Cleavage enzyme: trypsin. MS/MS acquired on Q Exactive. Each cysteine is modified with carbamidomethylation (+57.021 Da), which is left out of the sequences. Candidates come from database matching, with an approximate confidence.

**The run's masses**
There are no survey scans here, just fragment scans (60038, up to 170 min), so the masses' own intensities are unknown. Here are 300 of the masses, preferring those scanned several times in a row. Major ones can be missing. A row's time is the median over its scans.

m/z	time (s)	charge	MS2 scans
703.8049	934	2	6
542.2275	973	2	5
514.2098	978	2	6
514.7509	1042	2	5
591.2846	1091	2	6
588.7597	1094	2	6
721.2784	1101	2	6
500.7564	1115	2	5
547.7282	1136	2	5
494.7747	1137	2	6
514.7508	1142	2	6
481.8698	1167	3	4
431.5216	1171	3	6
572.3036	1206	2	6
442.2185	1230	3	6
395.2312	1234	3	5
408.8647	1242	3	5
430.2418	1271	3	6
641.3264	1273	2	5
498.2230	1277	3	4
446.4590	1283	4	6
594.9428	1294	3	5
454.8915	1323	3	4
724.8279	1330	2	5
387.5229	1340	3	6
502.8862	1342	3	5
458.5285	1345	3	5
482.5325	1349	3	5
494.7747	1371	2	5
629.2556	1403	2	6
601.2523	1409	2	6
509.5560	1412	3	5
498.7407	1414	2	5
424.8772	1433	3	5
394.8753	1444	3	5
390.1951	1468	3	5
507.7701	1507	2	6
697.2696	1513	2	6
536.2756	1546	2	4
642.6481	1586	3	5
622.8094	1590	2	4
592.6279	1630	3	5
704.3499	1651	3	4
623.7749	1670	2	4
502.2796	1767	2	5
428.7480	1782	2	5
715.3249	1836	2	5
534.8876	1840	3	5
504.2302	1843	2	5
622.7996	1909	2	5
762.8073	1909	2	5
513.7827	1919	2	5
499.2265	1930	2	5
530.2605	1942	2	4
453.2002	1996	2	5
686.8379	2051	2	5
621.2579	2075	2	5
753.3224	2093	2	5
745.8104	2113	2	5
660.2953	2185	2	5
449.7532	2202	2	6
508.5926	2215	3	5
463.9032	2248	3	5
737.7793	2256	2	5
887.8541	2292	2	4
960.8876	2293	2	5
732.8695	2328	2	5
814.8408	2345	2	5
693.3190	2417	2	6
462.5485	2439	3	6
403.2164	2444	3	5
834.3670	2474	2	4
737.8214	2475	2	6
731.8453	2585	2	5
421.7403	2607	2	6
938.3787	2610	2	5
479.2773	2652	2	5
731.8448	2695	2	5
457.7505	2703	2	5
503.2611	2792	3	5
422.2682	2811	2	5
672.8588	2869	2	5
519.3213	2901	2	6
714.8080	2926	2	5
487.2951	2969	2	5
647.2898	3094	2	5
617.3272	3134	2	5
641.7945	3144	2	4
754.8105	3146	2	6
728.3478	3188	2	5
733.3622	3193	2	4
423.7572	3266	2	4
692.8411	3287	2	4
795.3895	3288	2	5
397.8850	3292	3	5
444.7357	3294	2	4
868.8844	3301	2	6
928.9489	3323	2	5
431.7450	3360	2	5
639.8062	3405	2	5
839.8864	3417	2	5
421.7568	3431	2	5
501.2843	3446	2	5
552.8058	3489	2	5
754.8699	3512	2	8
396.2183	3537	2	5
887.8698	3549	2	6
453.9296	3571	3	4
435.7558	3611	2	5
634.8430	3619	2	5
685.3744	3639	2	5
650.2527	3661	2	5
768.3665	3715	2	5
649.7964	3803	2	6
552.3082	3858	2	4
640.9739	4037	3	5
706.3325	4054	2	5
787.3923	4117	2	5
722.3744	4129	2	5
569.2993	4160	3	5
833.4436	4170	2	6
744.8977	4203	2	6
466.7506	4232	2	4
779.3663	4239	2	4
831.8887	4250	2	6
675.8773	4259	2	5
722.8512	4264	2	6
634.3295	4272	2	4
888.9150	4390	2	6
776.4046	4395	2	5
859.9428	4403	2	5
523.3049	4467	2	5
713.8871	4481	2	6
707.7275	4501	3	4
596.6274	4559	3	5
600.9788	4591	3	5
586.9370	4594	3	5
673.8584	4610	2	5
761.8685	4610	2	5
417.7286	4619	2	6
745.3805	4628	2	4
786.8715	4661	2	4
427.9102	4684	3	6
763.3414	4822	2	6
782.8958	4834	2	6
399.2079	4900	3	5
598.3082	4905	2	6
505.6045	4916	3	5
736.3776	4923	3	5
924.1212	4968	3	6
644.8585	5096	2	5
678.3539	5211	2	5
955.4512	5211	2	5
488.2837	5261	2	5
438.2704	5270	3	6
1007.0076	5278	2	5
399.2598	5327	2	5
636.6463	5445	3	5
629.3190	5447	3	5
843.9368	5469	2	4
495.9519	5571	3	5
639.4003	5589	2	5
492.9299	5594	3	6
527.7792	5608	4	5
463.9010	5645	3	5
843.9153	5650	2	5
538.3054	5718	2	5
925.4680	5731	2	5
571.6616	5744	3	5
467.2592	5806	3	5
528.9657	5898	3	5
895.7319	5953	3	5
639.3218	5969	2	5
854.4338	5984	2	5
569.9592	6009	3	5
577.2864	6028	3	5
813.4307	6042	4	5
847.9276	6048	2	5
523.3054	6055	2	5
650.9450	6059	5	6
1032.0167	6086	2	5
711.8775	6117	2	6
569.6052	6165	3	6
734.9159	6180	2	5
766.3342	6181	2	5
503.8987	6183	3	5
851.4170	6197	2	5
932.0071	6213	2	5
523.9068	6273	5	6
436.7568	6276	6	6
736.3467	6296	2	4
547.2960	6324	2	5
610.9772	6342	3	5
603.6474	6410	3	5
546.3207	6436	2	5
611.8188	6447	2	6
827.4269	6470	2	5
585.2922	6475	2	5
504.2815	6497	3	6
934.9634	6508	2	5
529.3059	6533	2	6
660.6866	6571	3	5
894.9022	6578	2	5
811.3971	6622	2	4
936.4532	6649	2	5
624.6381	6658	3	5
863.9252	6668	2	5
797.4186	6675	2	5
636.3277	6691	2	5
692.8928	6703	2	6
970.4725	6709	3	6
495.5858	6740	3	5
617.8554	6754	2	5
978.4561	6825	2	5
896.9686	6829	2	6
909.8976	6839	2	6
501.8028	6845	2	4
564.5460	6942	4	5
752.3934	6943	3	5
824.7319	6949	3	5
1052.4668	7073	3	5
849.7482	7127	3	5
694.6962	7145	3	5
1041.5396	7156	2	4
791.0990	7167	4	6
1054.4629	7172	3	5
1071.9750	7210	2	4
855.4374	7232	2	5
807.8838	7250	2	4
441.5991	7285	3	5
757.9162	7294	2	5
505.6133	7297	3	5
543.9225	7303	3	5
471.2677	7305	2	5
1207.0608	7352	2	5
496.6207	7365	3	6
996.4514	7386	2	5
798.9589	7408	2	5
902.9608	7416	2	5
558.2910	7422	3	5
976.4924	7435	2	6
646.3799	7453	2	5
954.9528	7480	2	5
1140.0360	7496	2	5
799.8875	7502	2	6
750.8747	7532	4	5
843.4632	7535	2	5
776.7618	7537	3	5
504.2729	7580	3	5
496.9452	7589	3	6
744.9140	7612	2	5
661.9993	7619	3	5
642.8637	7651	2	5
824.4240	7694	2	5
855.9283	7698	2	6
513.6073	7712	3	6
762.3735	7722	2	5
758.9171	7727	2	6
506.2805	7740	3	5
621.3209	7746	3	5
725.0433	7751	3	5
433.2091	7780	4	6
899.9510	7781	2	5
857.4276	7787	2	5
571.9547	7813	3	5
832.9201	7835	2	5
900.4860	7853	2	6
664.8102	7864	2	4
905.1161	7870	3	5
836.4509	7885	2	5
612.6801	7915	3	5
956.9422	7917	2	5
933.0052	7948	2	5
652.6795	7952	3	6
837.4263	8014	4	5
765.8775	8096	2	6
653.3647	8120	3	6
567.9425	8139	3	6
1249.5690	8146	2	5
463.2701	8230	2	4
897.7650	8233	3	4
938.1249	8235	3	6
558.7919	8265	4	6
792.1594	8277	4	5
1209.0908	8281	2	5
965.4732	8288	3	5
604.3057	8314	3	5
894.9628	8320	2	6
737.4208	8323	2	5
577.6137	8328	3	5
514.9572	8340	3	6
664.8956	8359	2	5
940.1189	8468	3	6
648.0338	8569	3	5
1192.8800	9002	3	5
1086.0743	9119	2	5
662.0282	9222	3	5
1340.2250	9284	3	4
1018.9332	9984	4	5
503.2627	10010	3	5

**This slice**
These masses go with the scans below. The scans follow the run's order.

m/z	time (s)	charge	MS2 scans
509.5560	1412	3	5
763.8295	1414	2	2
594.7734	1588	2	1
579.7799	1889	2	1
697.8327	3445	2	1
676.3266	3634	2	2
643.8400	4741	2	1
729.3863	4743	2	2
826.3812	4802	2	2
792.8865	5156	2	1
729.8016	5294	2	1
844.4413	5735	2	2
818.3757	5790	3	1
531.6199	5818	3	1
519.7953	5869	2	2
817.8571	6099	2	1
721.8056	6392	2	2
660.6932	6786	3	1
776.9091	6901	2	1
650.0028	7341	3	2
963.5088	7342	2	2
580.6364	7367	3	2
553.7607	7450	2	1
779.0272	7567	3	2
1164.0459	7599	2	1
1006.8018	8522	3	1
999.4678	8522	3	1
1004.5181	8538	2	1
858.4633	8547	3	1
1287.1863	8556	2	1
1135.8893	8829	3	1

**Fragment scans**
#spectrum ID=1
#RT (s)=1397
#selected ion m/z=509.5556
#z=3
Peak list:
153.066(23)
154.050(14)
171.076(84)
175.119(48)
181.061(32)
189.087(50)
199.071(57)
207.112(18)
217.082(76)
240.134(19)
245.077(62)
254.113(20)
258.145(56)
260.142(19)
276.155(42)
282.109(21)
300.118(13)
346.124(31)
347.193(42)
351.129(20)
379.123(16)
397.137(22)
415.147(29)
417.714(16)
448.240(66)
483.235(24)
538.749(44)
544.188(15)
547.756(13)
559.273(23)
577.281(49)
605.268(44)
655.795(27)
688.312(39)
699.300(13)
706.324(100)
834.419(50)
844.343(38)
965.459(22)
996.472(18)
Putative peptide: ESTDEMKEETAEK
Match confidence: 0.99
Interpreted peaks:
y2 276.155
y3 347.193
y4 448.240
y5 577.281
y6 706.324
y7 834.419
y7^2 417.714
y8 965.459
y8^2 483.235
y9^2 547.756
y10^2 605.268
y11^2 655.795
b2 217.082
y2-18 258.145
y5-18 559.273
y6-18 688.312
y9-18^2 538.749
b2-18 199.071
b3-18 300.118
b4-18 415.147
b5-18 544.188
a2 189.087
int(DE) 245.077
int(MK) 260.142
int(TDE) 346.124

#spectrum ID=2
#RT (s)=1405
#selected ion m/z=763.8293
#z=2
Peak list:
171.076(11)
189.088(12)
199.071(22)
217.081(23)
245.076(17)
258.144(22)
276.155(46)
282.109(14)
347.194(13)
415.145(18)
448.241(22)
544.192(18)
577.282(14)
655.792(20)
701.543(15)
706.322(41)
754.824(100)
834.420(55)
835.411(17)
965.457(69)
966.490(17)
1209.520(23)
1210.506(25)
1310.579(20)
The same neutral mass as scan 1, at another charge and at about the same time. Shared peaks include scan 1's y2, y3, y4, y5, y6, y7, y8 and y11^2.
Putative peptide: ESTDEMKEETAEK
Match confidence: 0.99
Interpreted peaks:
y2 276.155
y3 347.194
y4 448.241
y5 577.282
y6 706.322
y7 834.420
y8 965.457
y10 1209.520
y11 1310.579
y11^2 655.792
b2 217.081
y2-18 258.144
b2-18 199.071
b4-18 415.145
b5-18 544.192
a2 189.088
precursor-18^2 754.824
int(DE) 245.076

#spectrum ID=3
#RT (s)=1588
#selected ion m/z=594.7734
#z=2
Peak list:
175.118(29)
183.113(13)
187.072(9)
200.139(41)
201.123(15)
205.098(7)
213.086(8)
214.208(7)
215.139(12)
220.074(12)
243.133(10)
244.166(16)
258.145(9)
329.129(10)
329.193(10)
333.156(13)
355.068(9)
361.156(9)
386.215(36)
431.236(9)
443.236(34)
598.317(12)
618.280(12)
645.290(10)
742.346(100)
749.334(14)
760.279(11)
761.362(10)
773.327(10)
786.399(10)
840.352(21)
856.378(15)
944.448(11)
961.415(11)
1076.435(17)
Putative peptide: FGQNPSDNPGR
Match confidence: 0.99
Interpreted peaks:
y1 175.118
y3 329.193
y4 443.236
y6 645.290
y7 742.346
y8 856.378
b2 205.098
b3 333.156

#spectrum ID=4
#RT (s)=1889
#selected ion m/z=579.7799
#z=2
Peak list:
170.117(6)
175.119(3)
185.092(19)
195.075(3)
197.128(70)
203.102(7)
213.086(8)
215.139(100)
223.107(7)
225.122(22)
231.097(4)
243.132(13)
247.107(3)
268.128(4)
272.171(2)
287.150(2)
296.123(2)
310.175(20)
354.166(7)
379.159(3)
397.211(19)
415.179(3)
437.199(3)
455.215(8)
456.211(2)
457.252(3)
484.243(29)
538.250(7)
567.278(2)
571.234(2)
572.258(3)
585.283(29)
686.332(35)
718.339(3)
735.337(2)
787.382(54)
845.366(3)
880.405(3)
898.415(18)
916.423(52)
Putative peptide: EIETTTSSYK
Match confidence: 0.99
Interpreted peaks:
y2 310.175
y3 397.211
y4 484.243
y5 585.283
y6 686.332
y7 787.382
y8 916.423
b2 243.132
y5-18 567.278
y8-18 898.415
b2-18 225.122
b3-18 354.166
b4-18 455.215
a2 215.139
int(TT-18) 185.092
int(TT) 203.102
int(ET-18) 213.086
int(ET) 231.097

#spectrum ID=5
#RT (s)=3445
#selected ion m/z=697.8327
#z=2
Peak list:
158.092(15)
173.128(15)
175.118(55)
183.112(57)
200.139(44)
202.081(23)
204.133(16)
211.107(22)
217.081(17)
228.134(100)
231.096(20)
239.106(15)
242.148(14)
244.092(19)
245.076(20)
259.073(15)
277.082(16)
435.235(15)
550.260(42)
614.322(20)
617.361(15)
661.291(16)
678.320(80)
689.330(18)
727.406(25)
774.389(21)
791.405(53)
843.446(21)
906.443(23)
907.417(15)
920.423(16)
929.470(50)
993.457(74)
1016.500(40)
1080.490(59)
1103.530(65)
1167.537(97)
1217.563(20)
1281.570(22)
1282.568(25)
Putative peptide: INSSSDIQDM[Oxidation]LR
Match confidence: 0.99
Interpreted peaks:
y1 175.118
y3 435.235
y4 550.260
y5 678.320
y6 791.405
y7 906.443
y8 993.457
y9 1080.490
y10 1167.537
y11 1281.570
b2 228.134
y1-17 158.092
y5-64 614.322
y5-17 661.291
y6-64 727.406
y6-17 774.389
y8-64 929.470
y9-64 1016.500
y10-64 1103.530
y11-64 1217.563
b2-17 211.107
a2 200.139
int(NS) 202.081
int(IQ) 242.148
int(QD) 244.092
y11+i 1282.568

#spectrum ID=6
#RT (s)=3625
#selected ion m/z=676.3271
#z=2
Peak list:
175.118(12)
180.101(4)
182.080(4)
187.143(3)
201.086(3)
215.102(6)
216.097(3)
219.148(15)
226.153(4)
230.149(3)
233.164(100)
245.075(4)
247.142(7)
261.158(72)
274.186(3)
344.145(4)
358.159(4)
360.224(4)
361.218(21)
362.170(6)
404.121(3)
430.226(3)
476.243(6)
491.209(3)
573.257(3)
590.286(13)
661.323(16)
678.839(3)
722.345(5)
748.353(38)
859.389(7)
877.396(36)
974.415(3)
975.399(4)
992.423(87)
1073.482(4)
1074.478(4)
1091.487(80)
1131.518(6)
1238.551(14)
Putative peptide: IFVDESANDSVR
Match confidence: 0.99
Interpreted peaks:
y1 175.118
y2 274.186
y3 361.218
y4 476.243
y5 590.286
y6 661.323
y7 748.353
y8 877.396
y9 992.423
y10 1091.487
y11 1238.551
b2 261.158
b3 360.224
y5-17 573.257
y9-17 975.399
y10-18 1073.482
a2 233.164
int(VD) 215.102
int(FV-28) 219.148
int(DE) 245.075
int(FV) 247.142
int(VDE) 344.145
int(FVD) 362.170
int(FVDE) 491.209
y10-18+i 1074.478

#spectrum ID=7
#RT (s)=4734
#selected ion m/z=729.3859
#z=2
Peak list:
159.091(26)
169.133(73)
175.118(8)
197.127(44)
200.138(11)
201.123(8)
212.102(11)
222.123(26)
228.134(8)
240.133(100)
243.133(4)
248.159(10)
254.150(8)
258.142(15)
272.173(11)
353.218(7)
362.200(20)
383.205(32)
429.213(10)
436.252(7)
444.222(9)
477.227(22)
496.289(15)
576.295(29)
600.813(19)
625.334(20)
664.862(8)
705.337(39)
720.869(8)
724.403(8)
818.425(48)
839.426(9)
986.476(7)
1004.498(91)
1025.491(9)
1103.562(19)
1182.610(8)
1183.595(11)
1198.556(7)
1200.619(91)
Putative peptide: EKPVWLEVDNTK
Match confidence: 0.99
Interpreted peaks:
y2 248.159
y3 362.200
y4 477.227
y5 576.295
y6 705.337
y7 818.425
y8 1004.498
y9 1103.562
y10 1200.619
y10^2 600.813
y11^2 664.862
b2 258.142
y10-18 1182.610
y10-17 1183.595
b2-18 240.133
b4-18 436.252
precursor-17^2 720.869
int(PV-28) 169.133
int(PV) 197.127
int(LE) 243.133
int(PVW) 383.205
int(WLE) 429.213
int(PVWL) 496.289
int(PVWLE) 625.334
int(PVWLEV) 724.403
immonium W 159.091

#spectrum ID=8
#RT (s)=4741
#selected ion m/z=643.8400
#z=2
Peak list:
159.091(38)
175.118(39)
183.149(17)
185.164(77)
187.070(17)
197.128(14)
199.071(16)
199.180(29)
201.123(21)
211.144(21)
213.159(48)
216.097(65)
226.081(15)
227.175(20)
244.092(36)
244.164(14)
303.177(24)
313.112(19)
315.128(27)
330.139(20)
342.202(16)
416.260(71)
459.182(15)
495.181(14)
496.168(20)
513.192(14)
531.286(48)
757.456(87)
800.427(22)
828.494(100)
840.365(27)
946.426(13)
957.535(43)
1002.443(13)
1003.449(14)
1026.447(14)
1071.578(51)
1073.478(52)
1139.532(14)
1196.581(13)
Putative peptide: TNNEAIIDIAGR
Match confidence: 0.99
Interpreted peaks:
y1 175.118
y3 303.177
y4 416.260
y5 531.286
y7 757.456
y8 828.494
y9 957.535
y10 1071.578
b2 216.097
b3 330.139
b4 459.182
b2-17 199.071
b3-17 313.112
b5-17 513.192
int(II-28) 199.180
int(NE-18) 226.081
int(II) 227.175
int(NE) 244.092
int(NEA) 315.128
int(IID) 342.202

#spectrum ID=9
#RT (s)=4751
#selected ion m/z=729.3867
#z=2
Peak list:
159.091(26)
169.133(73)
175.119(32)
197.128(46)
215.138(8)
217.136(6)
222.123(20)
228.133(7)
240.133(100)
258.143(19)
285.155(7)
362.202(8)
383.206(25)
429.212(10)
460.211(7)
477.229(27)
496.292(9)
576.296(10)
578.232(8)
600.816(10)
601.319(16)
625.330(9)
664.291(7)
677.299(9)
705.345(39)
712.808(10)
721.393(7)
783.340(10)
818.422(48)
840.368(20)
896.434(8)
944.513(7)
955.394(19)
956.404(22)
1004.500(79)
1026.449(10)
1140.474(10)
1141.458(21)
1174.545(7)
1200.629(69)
Same precursor as scan 7 and at about the same time. Shared peaks include scan 7's y3, y4, y5, y6, y7, y8, y10 and y10^2.
Putative peptide: EKPVWLEVDNTK
Match confidence: 0.99
Interpreted peaks:
y3 362.202
y4 477.229
y5 576.296
y6 705.345
y7 818.422
y8 1004.500
y10 1200.629
y10^2 600.816
b2 258.143
b2-18 240.133
int(PV-28) 169.133
int(PV) 197.128
int(PVW) 383.206
int(WLE) 429.212
int(PVWL) 496.292
int(PVWLE) 625.330
immonium W 159.091

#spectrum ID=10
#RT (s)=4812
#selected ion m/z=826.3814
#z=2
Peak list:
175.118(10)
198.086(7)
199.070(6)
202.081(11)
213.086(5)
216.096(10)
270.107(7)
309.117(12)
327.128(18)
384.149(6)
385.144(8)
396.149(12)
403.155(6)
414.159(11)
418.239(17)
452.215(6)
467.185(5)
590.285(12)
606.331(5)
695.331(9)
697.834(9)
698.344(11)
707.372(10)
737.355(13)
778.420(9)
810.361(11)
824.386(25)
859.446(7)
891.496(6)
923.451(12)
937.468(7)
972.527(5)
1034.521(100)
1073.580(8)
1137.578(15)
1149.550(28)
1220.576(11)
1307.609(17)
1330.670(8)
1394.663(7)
Putative peptide: ESQSADPLSFGDTAAR
Match confidence: 0.99
Interpreted peaks:
y1 175.118
y4 418.239
y6 590.285
y7 737.355
y8 824.386
y9 937.468
y10 1034.521
y11 1149.550
y12 1220.576
y13 1307.609
b2-18 199.070
b3-18 327.128
b4-18 414.159
b8-18 810.361
int(SQ-18) 198.086
int(DP) 213.086
int(SQ) 216.096

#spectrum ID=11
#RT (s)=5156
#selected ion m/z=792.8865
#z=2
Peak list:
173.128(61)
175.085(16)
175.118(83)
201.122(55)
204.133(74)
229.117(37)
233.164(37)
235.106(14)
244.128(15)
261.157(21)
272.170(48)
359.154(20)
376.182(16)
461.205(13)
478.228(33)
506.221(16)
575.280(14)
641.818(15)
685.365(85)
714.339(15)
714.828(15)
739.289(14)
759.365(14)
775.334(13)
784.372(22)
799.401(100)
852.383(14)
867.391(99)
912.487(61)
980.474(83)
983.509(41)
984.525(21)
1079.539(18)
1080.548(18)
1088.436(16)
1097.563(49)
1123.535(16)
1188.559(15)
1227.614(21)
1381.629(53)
Putative peptide: none found

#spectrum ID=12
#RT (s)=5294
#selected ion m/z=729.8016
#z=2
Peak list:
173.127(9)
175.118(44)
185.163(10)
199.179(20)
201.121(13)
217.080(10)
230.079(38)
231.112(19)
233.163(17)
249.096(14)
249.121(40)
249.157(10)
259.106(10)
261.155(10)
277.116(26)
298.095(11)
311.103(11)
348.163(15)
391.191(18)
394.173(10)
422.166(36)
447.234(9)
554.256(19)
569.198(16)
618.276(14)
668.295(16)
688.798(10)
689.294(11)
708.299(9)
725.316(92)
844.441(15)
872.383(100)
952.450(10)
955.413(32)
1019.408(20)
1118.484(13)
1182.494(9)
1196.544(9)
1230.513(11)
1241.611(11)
Putative peptide: EFYM[Oxidation]FGNYSER
Match confidence: 0.99
Interpreted peaks:
y1 175.118
y3 391.191
y4 554.256
y5 668.295
y6 725.316
y7 872.383
y8 1019.408
b2 277.116
y8-64 955.413
y9-64 1118.484
b2-18 259.106
b3-18 422.166
b4-18 569.198
a2 249.121
int(SE) 217.080
int(YM[Oxidation]) 311.103

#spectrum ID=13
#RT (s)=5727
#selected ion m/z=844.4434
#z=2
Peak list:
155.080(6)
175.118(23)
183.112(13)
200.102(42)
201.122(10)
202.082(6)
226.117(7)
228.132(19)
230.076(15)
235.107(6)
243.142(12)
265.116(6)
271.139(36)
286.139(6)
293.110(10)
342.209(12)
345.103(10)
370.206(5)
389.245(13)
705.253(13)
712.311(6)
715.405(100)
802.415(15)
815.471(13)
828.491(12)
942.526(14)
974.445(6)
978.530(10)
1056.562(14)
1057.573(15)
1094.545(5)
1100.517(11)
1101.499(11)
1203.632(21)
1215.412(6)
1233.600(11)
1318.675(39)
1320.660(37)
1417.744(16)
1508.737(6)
Putative peptide: GAAAVDFNNIPTSAIAR
Match confidence: 0.99
Interpreted peaks:
y1 175.118
y7 715.405
y8 828.491
y9 942.526
y10 1056.562
y11 1203.632
y12 1318.675
y13 1417.744
b3 200.102
b4 271.139
b5 370.206
y3-17 342.209
a4 243.142
int(NI) 228.132
int(AVD) 286.139
y10+i 1057.573

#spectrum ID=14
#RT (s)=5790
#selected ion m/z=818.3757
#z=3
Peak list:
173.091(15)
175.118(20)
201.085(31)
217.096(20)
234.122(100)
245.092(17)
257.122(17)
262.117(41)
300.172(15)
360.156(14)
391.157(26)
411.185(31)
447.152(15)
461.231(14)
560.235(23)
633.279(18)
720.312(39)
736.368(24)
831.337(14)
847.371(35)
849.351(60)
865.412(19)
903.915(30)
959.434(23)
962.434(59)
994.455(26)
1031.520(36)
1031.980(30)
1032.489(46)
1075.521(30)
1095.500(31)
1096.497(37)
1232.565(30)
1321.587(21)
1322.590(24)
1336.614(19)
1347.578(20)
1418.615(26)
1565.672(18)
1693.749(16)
Putative peptide: NFEGAQLGAFADHTEEGGGNIYR
Match confidence: 0.99
Interpreted peaks:
y1 175.118
y7 736.368
y8 865.412
y9 994.455
y10 1095.500
y11 1232.565
y12 1347.578
y13 1418.615
y14 1565.672
y16 1693.749
y16^2 847.371
y17^2 903.915
y20^2 1031.980
y21^2 1096.497
b2 262.117
b3 391.157
y18-17^2 959.434
b2-17 245.092
a2 234.122
int(GAQ) 257.122
y20^2+i 1032.489

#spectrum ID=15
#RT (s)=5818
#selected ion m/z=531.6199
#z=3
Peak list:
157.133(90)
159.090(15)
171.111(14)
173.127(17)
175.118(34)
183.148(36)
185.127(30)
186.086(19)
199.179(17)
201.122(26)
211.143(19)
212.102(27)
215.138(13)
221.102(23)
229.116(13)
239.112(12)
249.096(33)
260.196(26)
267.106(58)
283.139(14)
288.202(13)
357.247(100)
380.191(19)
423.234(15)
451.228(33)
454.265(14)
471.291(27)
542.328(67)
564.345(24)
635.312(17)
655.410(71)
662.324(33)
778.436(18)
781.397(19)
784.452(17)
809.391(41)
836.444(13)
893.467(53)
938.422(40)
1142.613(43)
Putative peptide: ALEHPNFEIANPLK
Match confidence: 0.99
Interpreted peaks:
y2 260.196
y3 357.247
y4 471.291
y5 542.328
y6 655.410
y7 784.452
y10 1142.613
b2 185.127
b4 451.228
b6 662.324
b7 809.391
y4-17 454.265
a2 157.133
a4 423.234
a7 781.397
int(PL-28) 183.148
int(AN) 186.086
int(PL) 211.143
int(PN) 212.102
int(EH-28) 239.112
int(EH-18) 249.096
int(EH) 267.106
int(ANP) 283.139
int(LEH) 380.191

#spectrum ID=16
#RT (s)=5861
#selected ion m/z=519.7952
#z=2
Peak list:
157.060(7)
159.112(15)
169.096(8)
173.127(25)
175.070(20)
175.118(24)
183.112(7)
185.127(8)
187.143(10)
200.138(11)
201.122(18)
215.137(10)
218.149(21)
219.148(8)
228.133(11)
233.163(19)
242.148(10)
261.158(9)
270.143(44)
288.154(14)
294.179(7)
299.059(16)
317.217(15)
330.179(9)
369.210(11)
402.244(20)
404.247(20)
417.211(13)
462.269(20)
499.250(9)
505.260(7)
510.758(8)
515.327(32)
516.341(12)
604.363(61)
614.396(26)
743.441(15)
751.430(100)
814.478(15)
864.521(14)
Putative peptide: SSIFSLSVAK
Match confidence: 0.99
Interpreted peaks:
y2 218.149
y3 317.217
y4 404.247
y6 604.363
y7 751.430
y8 864.521
b2 175.070
b3 288.154
y2-18 200.138
y2-17 201.122
b2-18 157.060
b3-18 270.143
b4-18 417.211
int(IF-28) 233.163
int(IF) 261.158

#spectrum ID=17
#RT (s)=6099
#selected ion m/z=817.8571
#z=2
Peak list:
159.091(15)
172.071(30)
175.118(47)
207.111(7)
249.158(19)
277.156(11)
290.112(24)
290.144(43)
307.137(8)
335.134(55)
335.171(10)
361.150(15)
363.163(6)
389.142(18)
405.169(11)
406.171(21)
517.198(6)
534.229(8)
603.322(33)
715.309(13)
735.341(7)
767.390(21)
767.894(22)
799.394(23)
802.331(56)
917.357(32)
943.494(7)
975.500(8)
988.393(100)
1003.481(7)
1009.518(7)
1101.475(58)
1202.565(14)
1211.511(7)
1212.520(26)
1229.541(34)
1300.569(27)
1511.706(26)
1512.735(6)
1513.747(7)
Putative peptide: GNYAQIADSFYDDR
Match confidence: 0.99
Interpreted peaks:
y1 175.118
y2 290.144
y3 405.169
y5 715.309
y6 802.331
y7 917.357
y8 988.393
y9 1101.475
y10 1229.541
y11 1300.569
b2 172.071
b3 335.134
b4 406.171
b5 534.229
y10-18 1211.511
b4-17 389.142
b5-17 517.198
b11-18 1212.520
a3 307.137
int(YAQ) 363.163

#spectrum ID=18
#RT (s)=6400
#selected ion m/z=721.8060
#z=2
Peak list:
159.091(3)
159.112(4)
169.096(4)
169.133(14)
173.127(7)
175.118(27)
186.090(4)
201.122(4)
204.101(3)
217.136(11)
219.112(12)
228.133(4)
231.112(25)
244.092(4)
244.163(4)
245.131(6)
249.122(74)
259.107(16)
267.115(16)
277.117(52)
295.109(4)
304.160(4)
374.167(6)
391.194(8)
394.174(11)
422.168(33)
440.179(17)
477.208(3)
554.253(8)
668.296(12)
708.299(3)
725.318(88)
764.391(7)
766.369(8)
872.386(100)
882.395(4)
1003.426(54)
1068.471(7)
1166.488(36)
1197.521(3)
Relative to scan 12, this peptide measures about 15.99 Da lighter. Shared peaks include that scan's b2, y1, y3, y4, y5, y6 and y7. Moved by the same mass: that scan's y8 to 1003.426.
Putative peptide: EFYMFGNYSER
Match confidence: 0.99
Interpreted peaks:
y1 175.118
y2 304.160
y3 391.194
y4 554.253
y5 668.296
y6 725.318
y7 872.386
y8 1003.426
y9 1166.488
b2 277.117
b3 440.179
y3-17 374.167
b2-18 259.107
b3-18 422.168
a2 249.122
int(YM-28) 267.115
int(YM) 295.109

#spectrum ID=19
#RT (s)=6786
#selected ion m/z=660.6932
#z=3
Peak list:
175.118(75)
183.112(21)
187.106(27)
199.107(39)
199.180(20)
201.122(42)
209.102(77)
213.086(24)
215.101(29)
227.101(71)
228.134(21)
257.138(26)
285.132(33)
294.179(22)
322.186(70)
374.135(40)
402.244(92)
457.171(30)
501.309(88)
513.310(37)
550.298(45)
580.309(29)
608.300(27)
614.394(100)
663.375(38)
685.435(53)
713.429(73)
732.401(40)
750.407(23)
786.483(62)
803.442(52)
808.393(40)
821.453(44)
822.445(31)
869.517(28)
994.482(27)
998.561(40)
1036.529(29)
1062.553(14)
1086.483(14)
Putative peptide: AHLLDLSAPEM[Oxidation]TALVGGLR
Match confidence: 0.99
Interpreted peaks:
y1 175.118
y4 402.244
y5 501.309
y6 614.394
y7 685.435
y8 786.483
y10 1062.553
y11^2 580.309
b2 209.102
b3 322.186
b5 550.298
b6 663.375
b7 750.407
b8 821.453
y9-64 869.517
y10-64 998.561
b7-18 732.401
b8-18 803.442
int(LS-18) 183.112
int(PE-28) 199.107
int(LS) 201.122
int(PE) 227.101
int(GGL) 228.134
int(PEM[Oxidation]) 374.135

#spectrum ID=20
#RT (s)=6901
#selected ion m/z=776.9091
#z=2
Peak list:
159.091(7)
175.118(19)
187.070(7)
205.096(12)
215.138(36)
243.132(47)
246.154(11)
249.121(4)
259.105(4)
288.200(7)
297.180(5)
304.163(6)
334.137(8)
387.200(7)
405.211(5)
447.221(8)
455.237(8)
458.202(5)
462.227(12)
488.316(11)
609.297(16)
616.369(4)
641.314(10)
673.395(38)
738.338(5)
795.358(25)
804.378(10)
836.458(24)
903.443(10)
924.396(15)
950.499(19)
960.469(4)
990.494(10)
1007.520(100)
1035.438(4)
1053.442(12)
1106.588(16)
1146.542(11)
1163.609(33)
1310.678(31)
Putative peptide: IEFGVGNYGQSLLR
Match confidence: 0.99
Interpreted peaks:
y1 175.118
y2 288.200
y4 488.316
y5 616.369
y6 673.395
y7 836.458
y8 950.499
y9 1007.520
y10 1106.588
y11 1163.609
y12 1310.678
b2 243.132
b4 447.221
y9-17 990.494
a2 215.138
int(FG) 205.096
int(FGV) 304.163
int(EFG) 334.137

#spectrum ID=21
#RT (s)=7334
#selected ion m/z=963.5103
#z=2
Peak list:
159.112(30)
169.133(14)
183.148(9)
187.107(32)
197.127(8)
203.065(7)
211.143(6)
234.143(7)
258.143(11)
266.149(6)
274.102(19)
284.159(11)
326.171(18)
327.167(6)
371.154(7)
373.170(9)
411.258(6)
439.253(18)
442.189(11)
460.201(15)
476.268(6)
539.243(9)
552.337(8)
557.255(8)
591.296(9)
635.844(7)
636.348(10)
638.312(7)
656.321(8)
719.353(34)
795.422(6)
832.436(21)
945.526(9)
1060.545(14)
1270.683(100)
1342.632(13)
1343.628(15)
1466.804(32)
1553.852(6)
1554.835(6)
Putative peptide: SVADSPVPIDIIGADELSK
Match confidence: 0.99
Interpreted peaks:
y2 234.143
y4 476.268
y5 591.296
y7 719.353
y8 832.436
y9 945.526
y10 1060.545
y12 1270.683
y12^2 635.844
y14 1466.804
b2 187.107
b3 258.143
b4 373.170
b5 460.201
b6 557.255
b7 656.321
b5-18 442.189
b6-18 539.243
b7-18 638.312
a2 159.112
int(PV-28) 169.133
int(PI-28) 183.148
int(PV) 197.127
int(DS) 203.065
int(PI) 211.143
int(SPV-18) 266.149
int(ADS) 274.102
int(SPV) 284.159
int(PID) 326.171
int(ADSP) 371.154
int(PIDI) 439.253
int(PIDII) 552.337
y12^2+i 636.348

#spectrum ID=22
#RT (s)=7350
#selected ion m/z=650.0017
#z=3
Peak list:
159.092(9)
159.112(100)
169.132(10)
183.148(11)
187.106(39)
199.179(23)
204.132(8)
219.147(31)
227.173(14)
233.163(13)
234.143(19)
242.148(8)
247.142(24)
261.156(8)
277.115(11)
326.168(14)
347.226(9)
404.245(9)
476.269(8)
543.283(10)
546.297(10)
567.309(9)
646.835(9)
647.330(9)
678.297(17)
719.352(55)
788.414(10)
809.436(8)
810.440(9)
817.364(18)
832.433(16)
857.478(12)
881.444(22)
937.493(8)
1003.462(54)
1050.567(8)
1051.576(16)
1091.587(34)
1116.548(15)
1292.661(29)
Against scan 21, the neutral mass is about 21.98 Da heavier. The peaks in common include scan 21's b2, y2, y4, y7 and y8. Moved by the same mass, divided by the ion's charge: scan 21's y12 to 1292.661, y12^2 to 646.835.
Putative peptide: SVADSPVPIDIIGADELSK with a sodium ion in place of a proton (+21.982 Da); the site is not settled
Match confidence: 0.90
Interpreted peaks:
y2 234.143
y3 347.226
y4 476.269
y7 719.352
y8 832.433
y12 1292.661
y12^2 646.835
y15^2 788.414
y17^2 881.444
b2 187.106
b10 1003.462
b11 1116.548
a2 159.112
int(II-28) 199.179
int(II) 227.173
int(IGA) 242.148

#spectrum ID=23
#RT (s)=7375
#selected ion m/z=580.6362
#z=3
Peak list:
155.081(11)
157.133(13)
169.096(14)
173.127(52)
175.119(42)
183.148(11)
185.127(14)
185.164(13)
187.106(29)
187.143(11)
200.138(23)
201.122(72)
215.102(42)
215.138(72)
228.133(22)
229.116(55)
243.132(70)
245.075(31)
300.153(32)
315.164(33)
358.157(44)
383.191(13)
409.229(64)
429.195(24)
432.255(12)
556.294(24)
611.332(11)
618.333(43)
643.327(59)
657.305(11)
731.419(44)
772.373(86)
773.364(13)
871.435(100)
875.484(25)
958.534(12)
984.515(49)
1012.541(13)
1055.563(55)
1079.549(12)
Putative peptide: VDLEDIAIVESFPHR
Match confidence: 0.99
Interpreted peaks:
y1 175.119
y3 409.229
y4 556.294
y5 643.327
y6 772.373
y7 871.435
y8 984.515
y9 1055.563
b2 215.102
b10-18 1079.549
a2 187.106
int(IA-28) 157.133
int(IA) 185.127
int(DL-28) 201.122
int(LE-28) 215.138
int(DL) 229.116
int(LE) 243.132
int(ED) 245.075
int(DIA) 300.153
int(DLE) 358.157
int(EDIA) 429.195

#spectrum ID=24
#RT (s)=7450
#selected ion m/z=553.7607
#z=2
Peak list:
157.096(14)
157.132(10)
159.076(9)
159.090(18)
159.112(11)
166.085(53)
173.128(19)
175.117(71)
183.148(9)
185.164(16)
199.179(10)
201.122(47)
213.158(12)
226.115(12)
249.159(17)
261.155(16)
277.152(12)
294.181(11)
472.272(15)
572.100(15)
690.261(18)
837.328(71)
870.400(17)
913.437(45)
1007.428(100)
Putative peptide: VGLFQDTSAF + a sodium ion in place of a proton (+21.982 Da) (site open)
Match confidence: 0.90
Interpreted peaks:
y1 166.085
y6 690.261
y7 837.328
y9 1007.428
b2 157.096
b8 870.400
int(SA) 159.076
int(LF) 261.155

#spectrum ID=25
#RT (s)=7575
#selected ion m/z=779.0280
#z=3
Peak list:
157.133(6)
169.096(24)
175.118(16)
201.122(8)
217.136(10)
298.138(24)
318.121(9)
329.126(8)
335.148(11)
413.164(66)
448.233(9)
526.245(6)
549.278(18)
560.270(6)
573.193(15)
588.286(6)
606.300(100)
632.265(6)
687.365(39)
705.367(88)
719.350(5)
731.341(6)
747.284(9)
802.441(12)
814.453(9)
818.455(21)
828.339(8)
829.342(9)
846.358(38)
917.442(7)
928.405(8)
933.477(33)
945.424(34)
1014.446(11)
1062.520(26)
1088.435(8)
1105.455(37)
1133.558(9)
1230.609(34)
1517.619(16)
Putative peptide: VPDTFGNDVCPAEDIVGTLCR
Match confidence: 0.99
Interpreted peaks:
y1 175.118
y2 335.148
y3 448.233
y4 549.278
y5 606.300
y6 705.367
y7 818.455
y8 933.477
y9 1062.520
y10 1133.558
y11 1230.609
b5 560.270
b7 731.341
b8 846.358
b9 945.424
b10 1105.455
b14 1517.619
y2-17 318.121
y5-18 588.286
y6-18 687.365
b9-17 928.405
b10-17 1088.435
int(PA) 169.096
int(PAE) 298.138
int(CPA) 329.126
int(PAED) 413.164
int(PAEDI) 526.245
int(PDTFGN) 632.265

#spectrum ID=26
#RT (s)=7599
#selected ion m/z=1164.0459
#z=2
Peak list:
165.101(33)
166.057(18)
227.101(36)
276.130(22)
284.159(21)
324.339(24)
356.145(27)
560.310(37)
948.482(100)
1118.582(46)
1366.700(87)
Putative peptide: FQPEENTDTFGLTTWTLNGR
Match confidence: 0.90
Interpreted peaks:
y5 560.310
y8 948.482
y10 1118.582
y12 1366.700
b2 276.130
int(PE) 227.101
int(PEE) 356.145

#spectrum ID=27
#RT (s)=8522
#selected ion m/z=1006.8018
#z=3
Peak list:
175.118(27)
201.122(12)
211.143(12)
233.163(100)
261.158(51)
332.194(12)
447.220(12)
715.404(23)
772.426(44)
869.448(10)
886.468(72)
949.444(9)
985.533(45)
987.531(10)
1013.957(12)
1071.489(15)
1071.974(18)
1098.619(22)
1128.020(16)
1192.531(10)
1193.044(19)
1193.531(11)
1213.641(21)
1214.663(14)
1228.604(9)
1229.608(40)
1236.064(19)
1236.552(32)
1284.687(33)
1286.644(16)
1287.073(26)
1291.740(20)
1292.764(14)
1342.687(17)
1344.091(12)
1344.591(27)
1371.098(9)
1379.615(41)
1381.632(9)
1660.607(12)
Putative peptide: FIADTSELDEACCTVADIVNGPTTAAVR with a sodium ion in place of a proton (+21.982 Da) (unlocalised)
Match confidence: 0.90
Interpreted peaks:
y1 175.118
y7 715.404
y8 772.426
y9 886.468
y10 985.533
y11 1098.619
y12 1213.641
y13 1284.687
y19^2 1013.957
y20^2 1071.489
y21^2 1128.020
y22^2 1192.531
y23^2 1236.064
y25^2 1344.091
y26^2 1379.615
b2 261.158
b3 332.194
b4 447.220
y9-17 869.448
y26-17^2 1371.098
a2 233.163
int(TV) 201.122
y22^2+i 1193.044
y25^2+i 1344.591

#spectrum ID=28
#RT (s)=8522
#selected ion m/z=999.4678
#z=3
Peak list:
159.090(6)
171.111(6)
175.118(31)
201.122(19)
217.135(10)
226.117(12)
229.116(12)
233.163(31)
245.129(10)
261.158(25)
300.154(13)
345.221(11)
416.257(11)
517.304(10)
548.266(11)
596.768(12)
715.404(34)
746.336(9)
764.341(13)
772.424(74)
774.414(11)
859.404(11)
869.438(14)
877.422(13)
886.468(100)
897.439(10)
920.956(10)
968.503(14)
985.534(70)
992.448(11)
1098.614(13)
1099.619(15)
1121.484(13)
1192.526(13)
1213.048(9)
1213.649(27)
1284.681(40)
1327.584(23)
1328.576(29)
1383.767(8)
Relative to scan 27, the neutral mass is about 22.00 Da lighter. The peaks in common include scan 27's y1, y7, y8, y9, y10, y11, y12 and y13.
Putative peptide: FIADTSELDEACCTVADIVNGPTTAAVR
Match confidence: 0.99
Interpreted peaks:
y1 175.118
y3 345.221
y4 416.257
y5 517.304
y7 715.404
y8 772.424
y9 886.468
y10 985.534
y11 1098.614
y12 1213.649
y13 1284.681
b2 261.158
b5 548.266
b7 764.341
b8 877.422
b9 992.448
b10 1121.484
b11 1192.526
y9-17 869.438
y10-17 968.503
b7-18 746.336
b8-18 859.404
a2 233.163
int(VA) 171.111
int(TV) 201.122
int(LD) 229.116
int(IAD) 300.154
y11+i 1099.619

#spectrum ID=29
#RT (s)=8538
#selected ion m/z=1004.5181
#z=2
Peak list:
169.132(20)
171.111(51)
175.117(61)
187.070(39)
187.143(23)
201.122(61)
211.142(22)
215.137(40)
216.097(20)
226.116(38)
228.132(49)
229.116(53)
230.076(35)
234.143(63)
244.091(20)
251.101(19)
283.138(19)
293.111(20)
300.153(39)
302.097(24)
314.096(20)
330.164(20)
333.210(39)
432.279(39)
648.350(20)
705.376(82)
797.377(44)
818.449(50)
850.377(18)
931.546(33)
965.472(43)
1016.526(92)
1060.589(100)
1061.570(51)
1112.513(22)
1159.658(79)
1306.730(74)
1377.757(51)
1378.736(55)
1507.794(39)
Putative peptide: IGEDSEAFVELLGSEVVSK
Match confidence: 0.90
Interpreted peaks:
y2 234.143
y3 333.210
y4 432.279
y6 648.350
y7 705.376
y8 818.449
y9 931.546
y10 1060.589
y11 1159.658
y12 1306.730
y13 1377.757
b2 171.111
b3 300.153
int(GE) 187.070
int(VE-28) 201.122
int(VE) 229.116
int(GED) 302.097

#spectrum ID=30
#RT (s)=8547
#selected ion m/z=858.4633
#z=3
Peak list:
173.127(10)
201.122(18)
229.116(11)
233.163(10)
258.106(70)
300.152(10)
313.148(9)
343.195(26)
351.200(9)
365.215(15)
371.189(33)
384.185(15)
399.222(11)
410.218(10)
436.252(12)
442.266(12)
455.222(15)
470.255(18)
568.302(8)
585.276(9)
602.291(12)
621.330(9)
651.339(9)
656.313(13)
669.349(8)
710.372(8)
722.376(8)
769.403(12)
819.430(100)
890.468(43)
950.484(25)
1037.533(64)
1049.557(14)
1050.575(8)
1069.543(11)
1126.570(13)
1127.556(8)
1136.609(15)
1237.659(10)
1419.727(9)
Putative peptide: AADLVDALKGDGPLTVFAPTNAAFAK
Match confidence: 0.90
Interpreted peaks:
y3 365.215
y4 436.252
y6 621.330
y7 722.376
y8 819.430
y8^2 410.218
y9 890.468
y10 1037.533
y11 1136.609
b3 258.106
b4 371.189
b5 470.255
b7 656.313
b8 769.403
b11 1069.543
b12 1126.570
y2-17 201.122
b15-18 1419.727
b15-18^2 710.372
a4 343.195
a5 442.266
int(DL) 229.116
int(ADL) 300.152
int(PTN) 313.148
int(APTN) 384.185
int(ADLV) 399.222
int(PTNAA) 455.222
int(PTNAAF) 602.291

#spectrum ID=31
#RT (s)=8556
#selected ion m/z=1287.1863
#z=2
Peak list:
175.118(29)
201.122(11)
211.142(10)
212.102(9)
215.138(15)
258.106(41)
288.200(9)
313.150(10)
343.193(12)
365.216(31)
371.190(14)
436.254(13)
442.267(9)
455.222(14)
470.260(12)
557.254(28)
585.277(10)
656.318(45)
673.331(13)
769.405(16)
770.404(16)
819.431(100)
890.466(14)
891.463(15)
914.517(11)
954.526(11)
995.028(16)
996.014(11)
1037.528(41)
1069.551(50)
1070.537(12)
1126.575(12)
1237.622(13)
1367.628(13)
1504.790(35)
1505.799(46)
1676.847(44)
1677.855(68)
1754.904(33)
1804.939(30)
Same neutral mass as scan 30, at another charge and at about the same time. Recurring here: scan 30's b8, b11, b12, y3, y4, y8, y9 and y10.
Putative peptide: AADLVDALKGDGPLTVFAPTNAAFAK
Match confidence: 0.99
Interpreted peaks:
y3 365.216
y4 436.254
y8 819.431
y9 890.466
y10 1037.528
y15 1504.790
y17 1676.847
y18 1804.939
y20^2 995.028
b3 258.106
b4 371.190
b5 470.260
b6 585.277
b7 656.318
b8 769.405
b10 954.526
b11 1069.551
b12 1126.575
b18 1754.904
y2-17 201.122
a4 343.193
int(PL) 211.142
int(LT) 215.138
int(PTN) 313.150
int(PTNAA) 455.222
y9+i 891.463
y15+i 1505.799
y17+i 1677.855

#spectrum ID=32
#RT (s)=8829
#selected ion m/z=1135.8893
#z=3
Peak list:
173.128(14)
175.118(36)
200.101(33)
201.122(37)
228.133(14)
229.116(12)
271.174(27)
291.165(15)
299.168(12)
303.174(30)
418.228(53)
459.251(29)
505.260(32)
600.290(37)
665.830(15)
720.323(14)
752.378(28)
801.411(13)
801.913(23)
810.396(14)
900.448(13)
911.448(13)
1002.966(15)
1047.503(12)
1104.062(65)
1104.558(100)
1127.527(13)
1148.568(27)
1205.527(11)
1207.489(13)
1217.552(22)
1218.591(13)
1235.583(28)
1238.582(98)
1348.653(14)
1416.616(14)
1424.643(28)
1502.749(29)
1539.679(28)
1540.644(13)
Putative peptide: APSLQQQFFTSIATVFVDGEPTETGTFSPSSK isolated at M+1
Match confidence: 0.90
Interpreted peaks:
y4 418.228
y5 505.260
y8 810.396
y9 911.448
y12 1238.582
y14 1424.643
y15 1539.679
b8 900.448
b10 1148.568
b11 1235.583
b11-17 1218.591
b14-18 1502.749
a3 228.133

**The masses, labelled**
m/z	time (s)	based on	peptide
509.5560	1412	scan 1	ESTDEMKEETAEK
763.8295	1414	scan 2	ESTDEMKEETAEK
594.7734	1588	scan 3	FGQNPSDNPGR
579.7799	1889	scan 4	EIETTTSSYK
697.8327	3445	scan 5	INSSSDIQDM[Oxidation]LR
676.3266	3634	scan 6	IFVDESANDSVR
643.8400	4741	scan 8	TNNEAIIDIAGR
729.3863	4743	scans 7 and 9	EKPVWLEVDNTK
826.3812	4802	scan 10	ESQSADPLSFGDTAAR
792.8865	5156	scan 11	not assigned
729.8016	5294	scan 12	EFYM[Oxidation]FGNYSER
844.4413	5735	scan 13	GAAAVDFNNIPTSAIAR
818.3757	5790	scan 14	NFEGAQLGAFADHTEEGGGNIYR
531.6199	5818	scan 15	ALEHPNFEIANPLK
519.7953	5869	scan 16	SSIFSLSVAK
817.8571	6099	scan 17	GNYAQIADSFYDDR
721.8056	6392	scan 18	EFYMFGNYSER
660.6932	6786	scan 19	AHLLDLSAPEM[Oxidation]TALVGGLR
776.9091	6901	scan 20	IEFGVGNYGQSLLR
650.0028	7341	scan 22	SVADSPVPIDIIGADELSK plus a sodium ion in place of a proton (+21.982 Da), site not determined
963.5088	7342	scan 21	SVADSPVPIDIIGADELSK
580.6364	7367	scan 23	VDLEDIAIVESFPHR
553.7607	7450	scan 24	VGLFQDTSAF, carrying a sodium ion in place of a proton (+21.982 Da) at an undetermined site
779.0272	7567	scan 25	VPDTFGNDVCPAEDIVGTLCR
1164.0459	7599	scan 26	FQPEENTDTFGLTTWTLNGR
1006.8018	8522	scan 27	FIADTSELDEACCTVADIVNGPTTAAVR + a sodium ion in place of a proton (+21.982 Da) (site open)
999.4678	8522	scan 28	FIADTSELDEACCTVADIVNGPTTAAVR
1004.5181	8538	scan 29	IGEDSEAFVELLGSEVVSK
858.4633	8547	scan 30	AADLVDALKGDGPLTVFAPTNAAFAK
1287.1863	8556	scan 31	AADLVDALKGDGPLTVFAPTNAAFAK
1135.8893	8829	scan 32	APSLQQQFFTSIATVFVDGEPTETGTFSPSSK isolated at M+1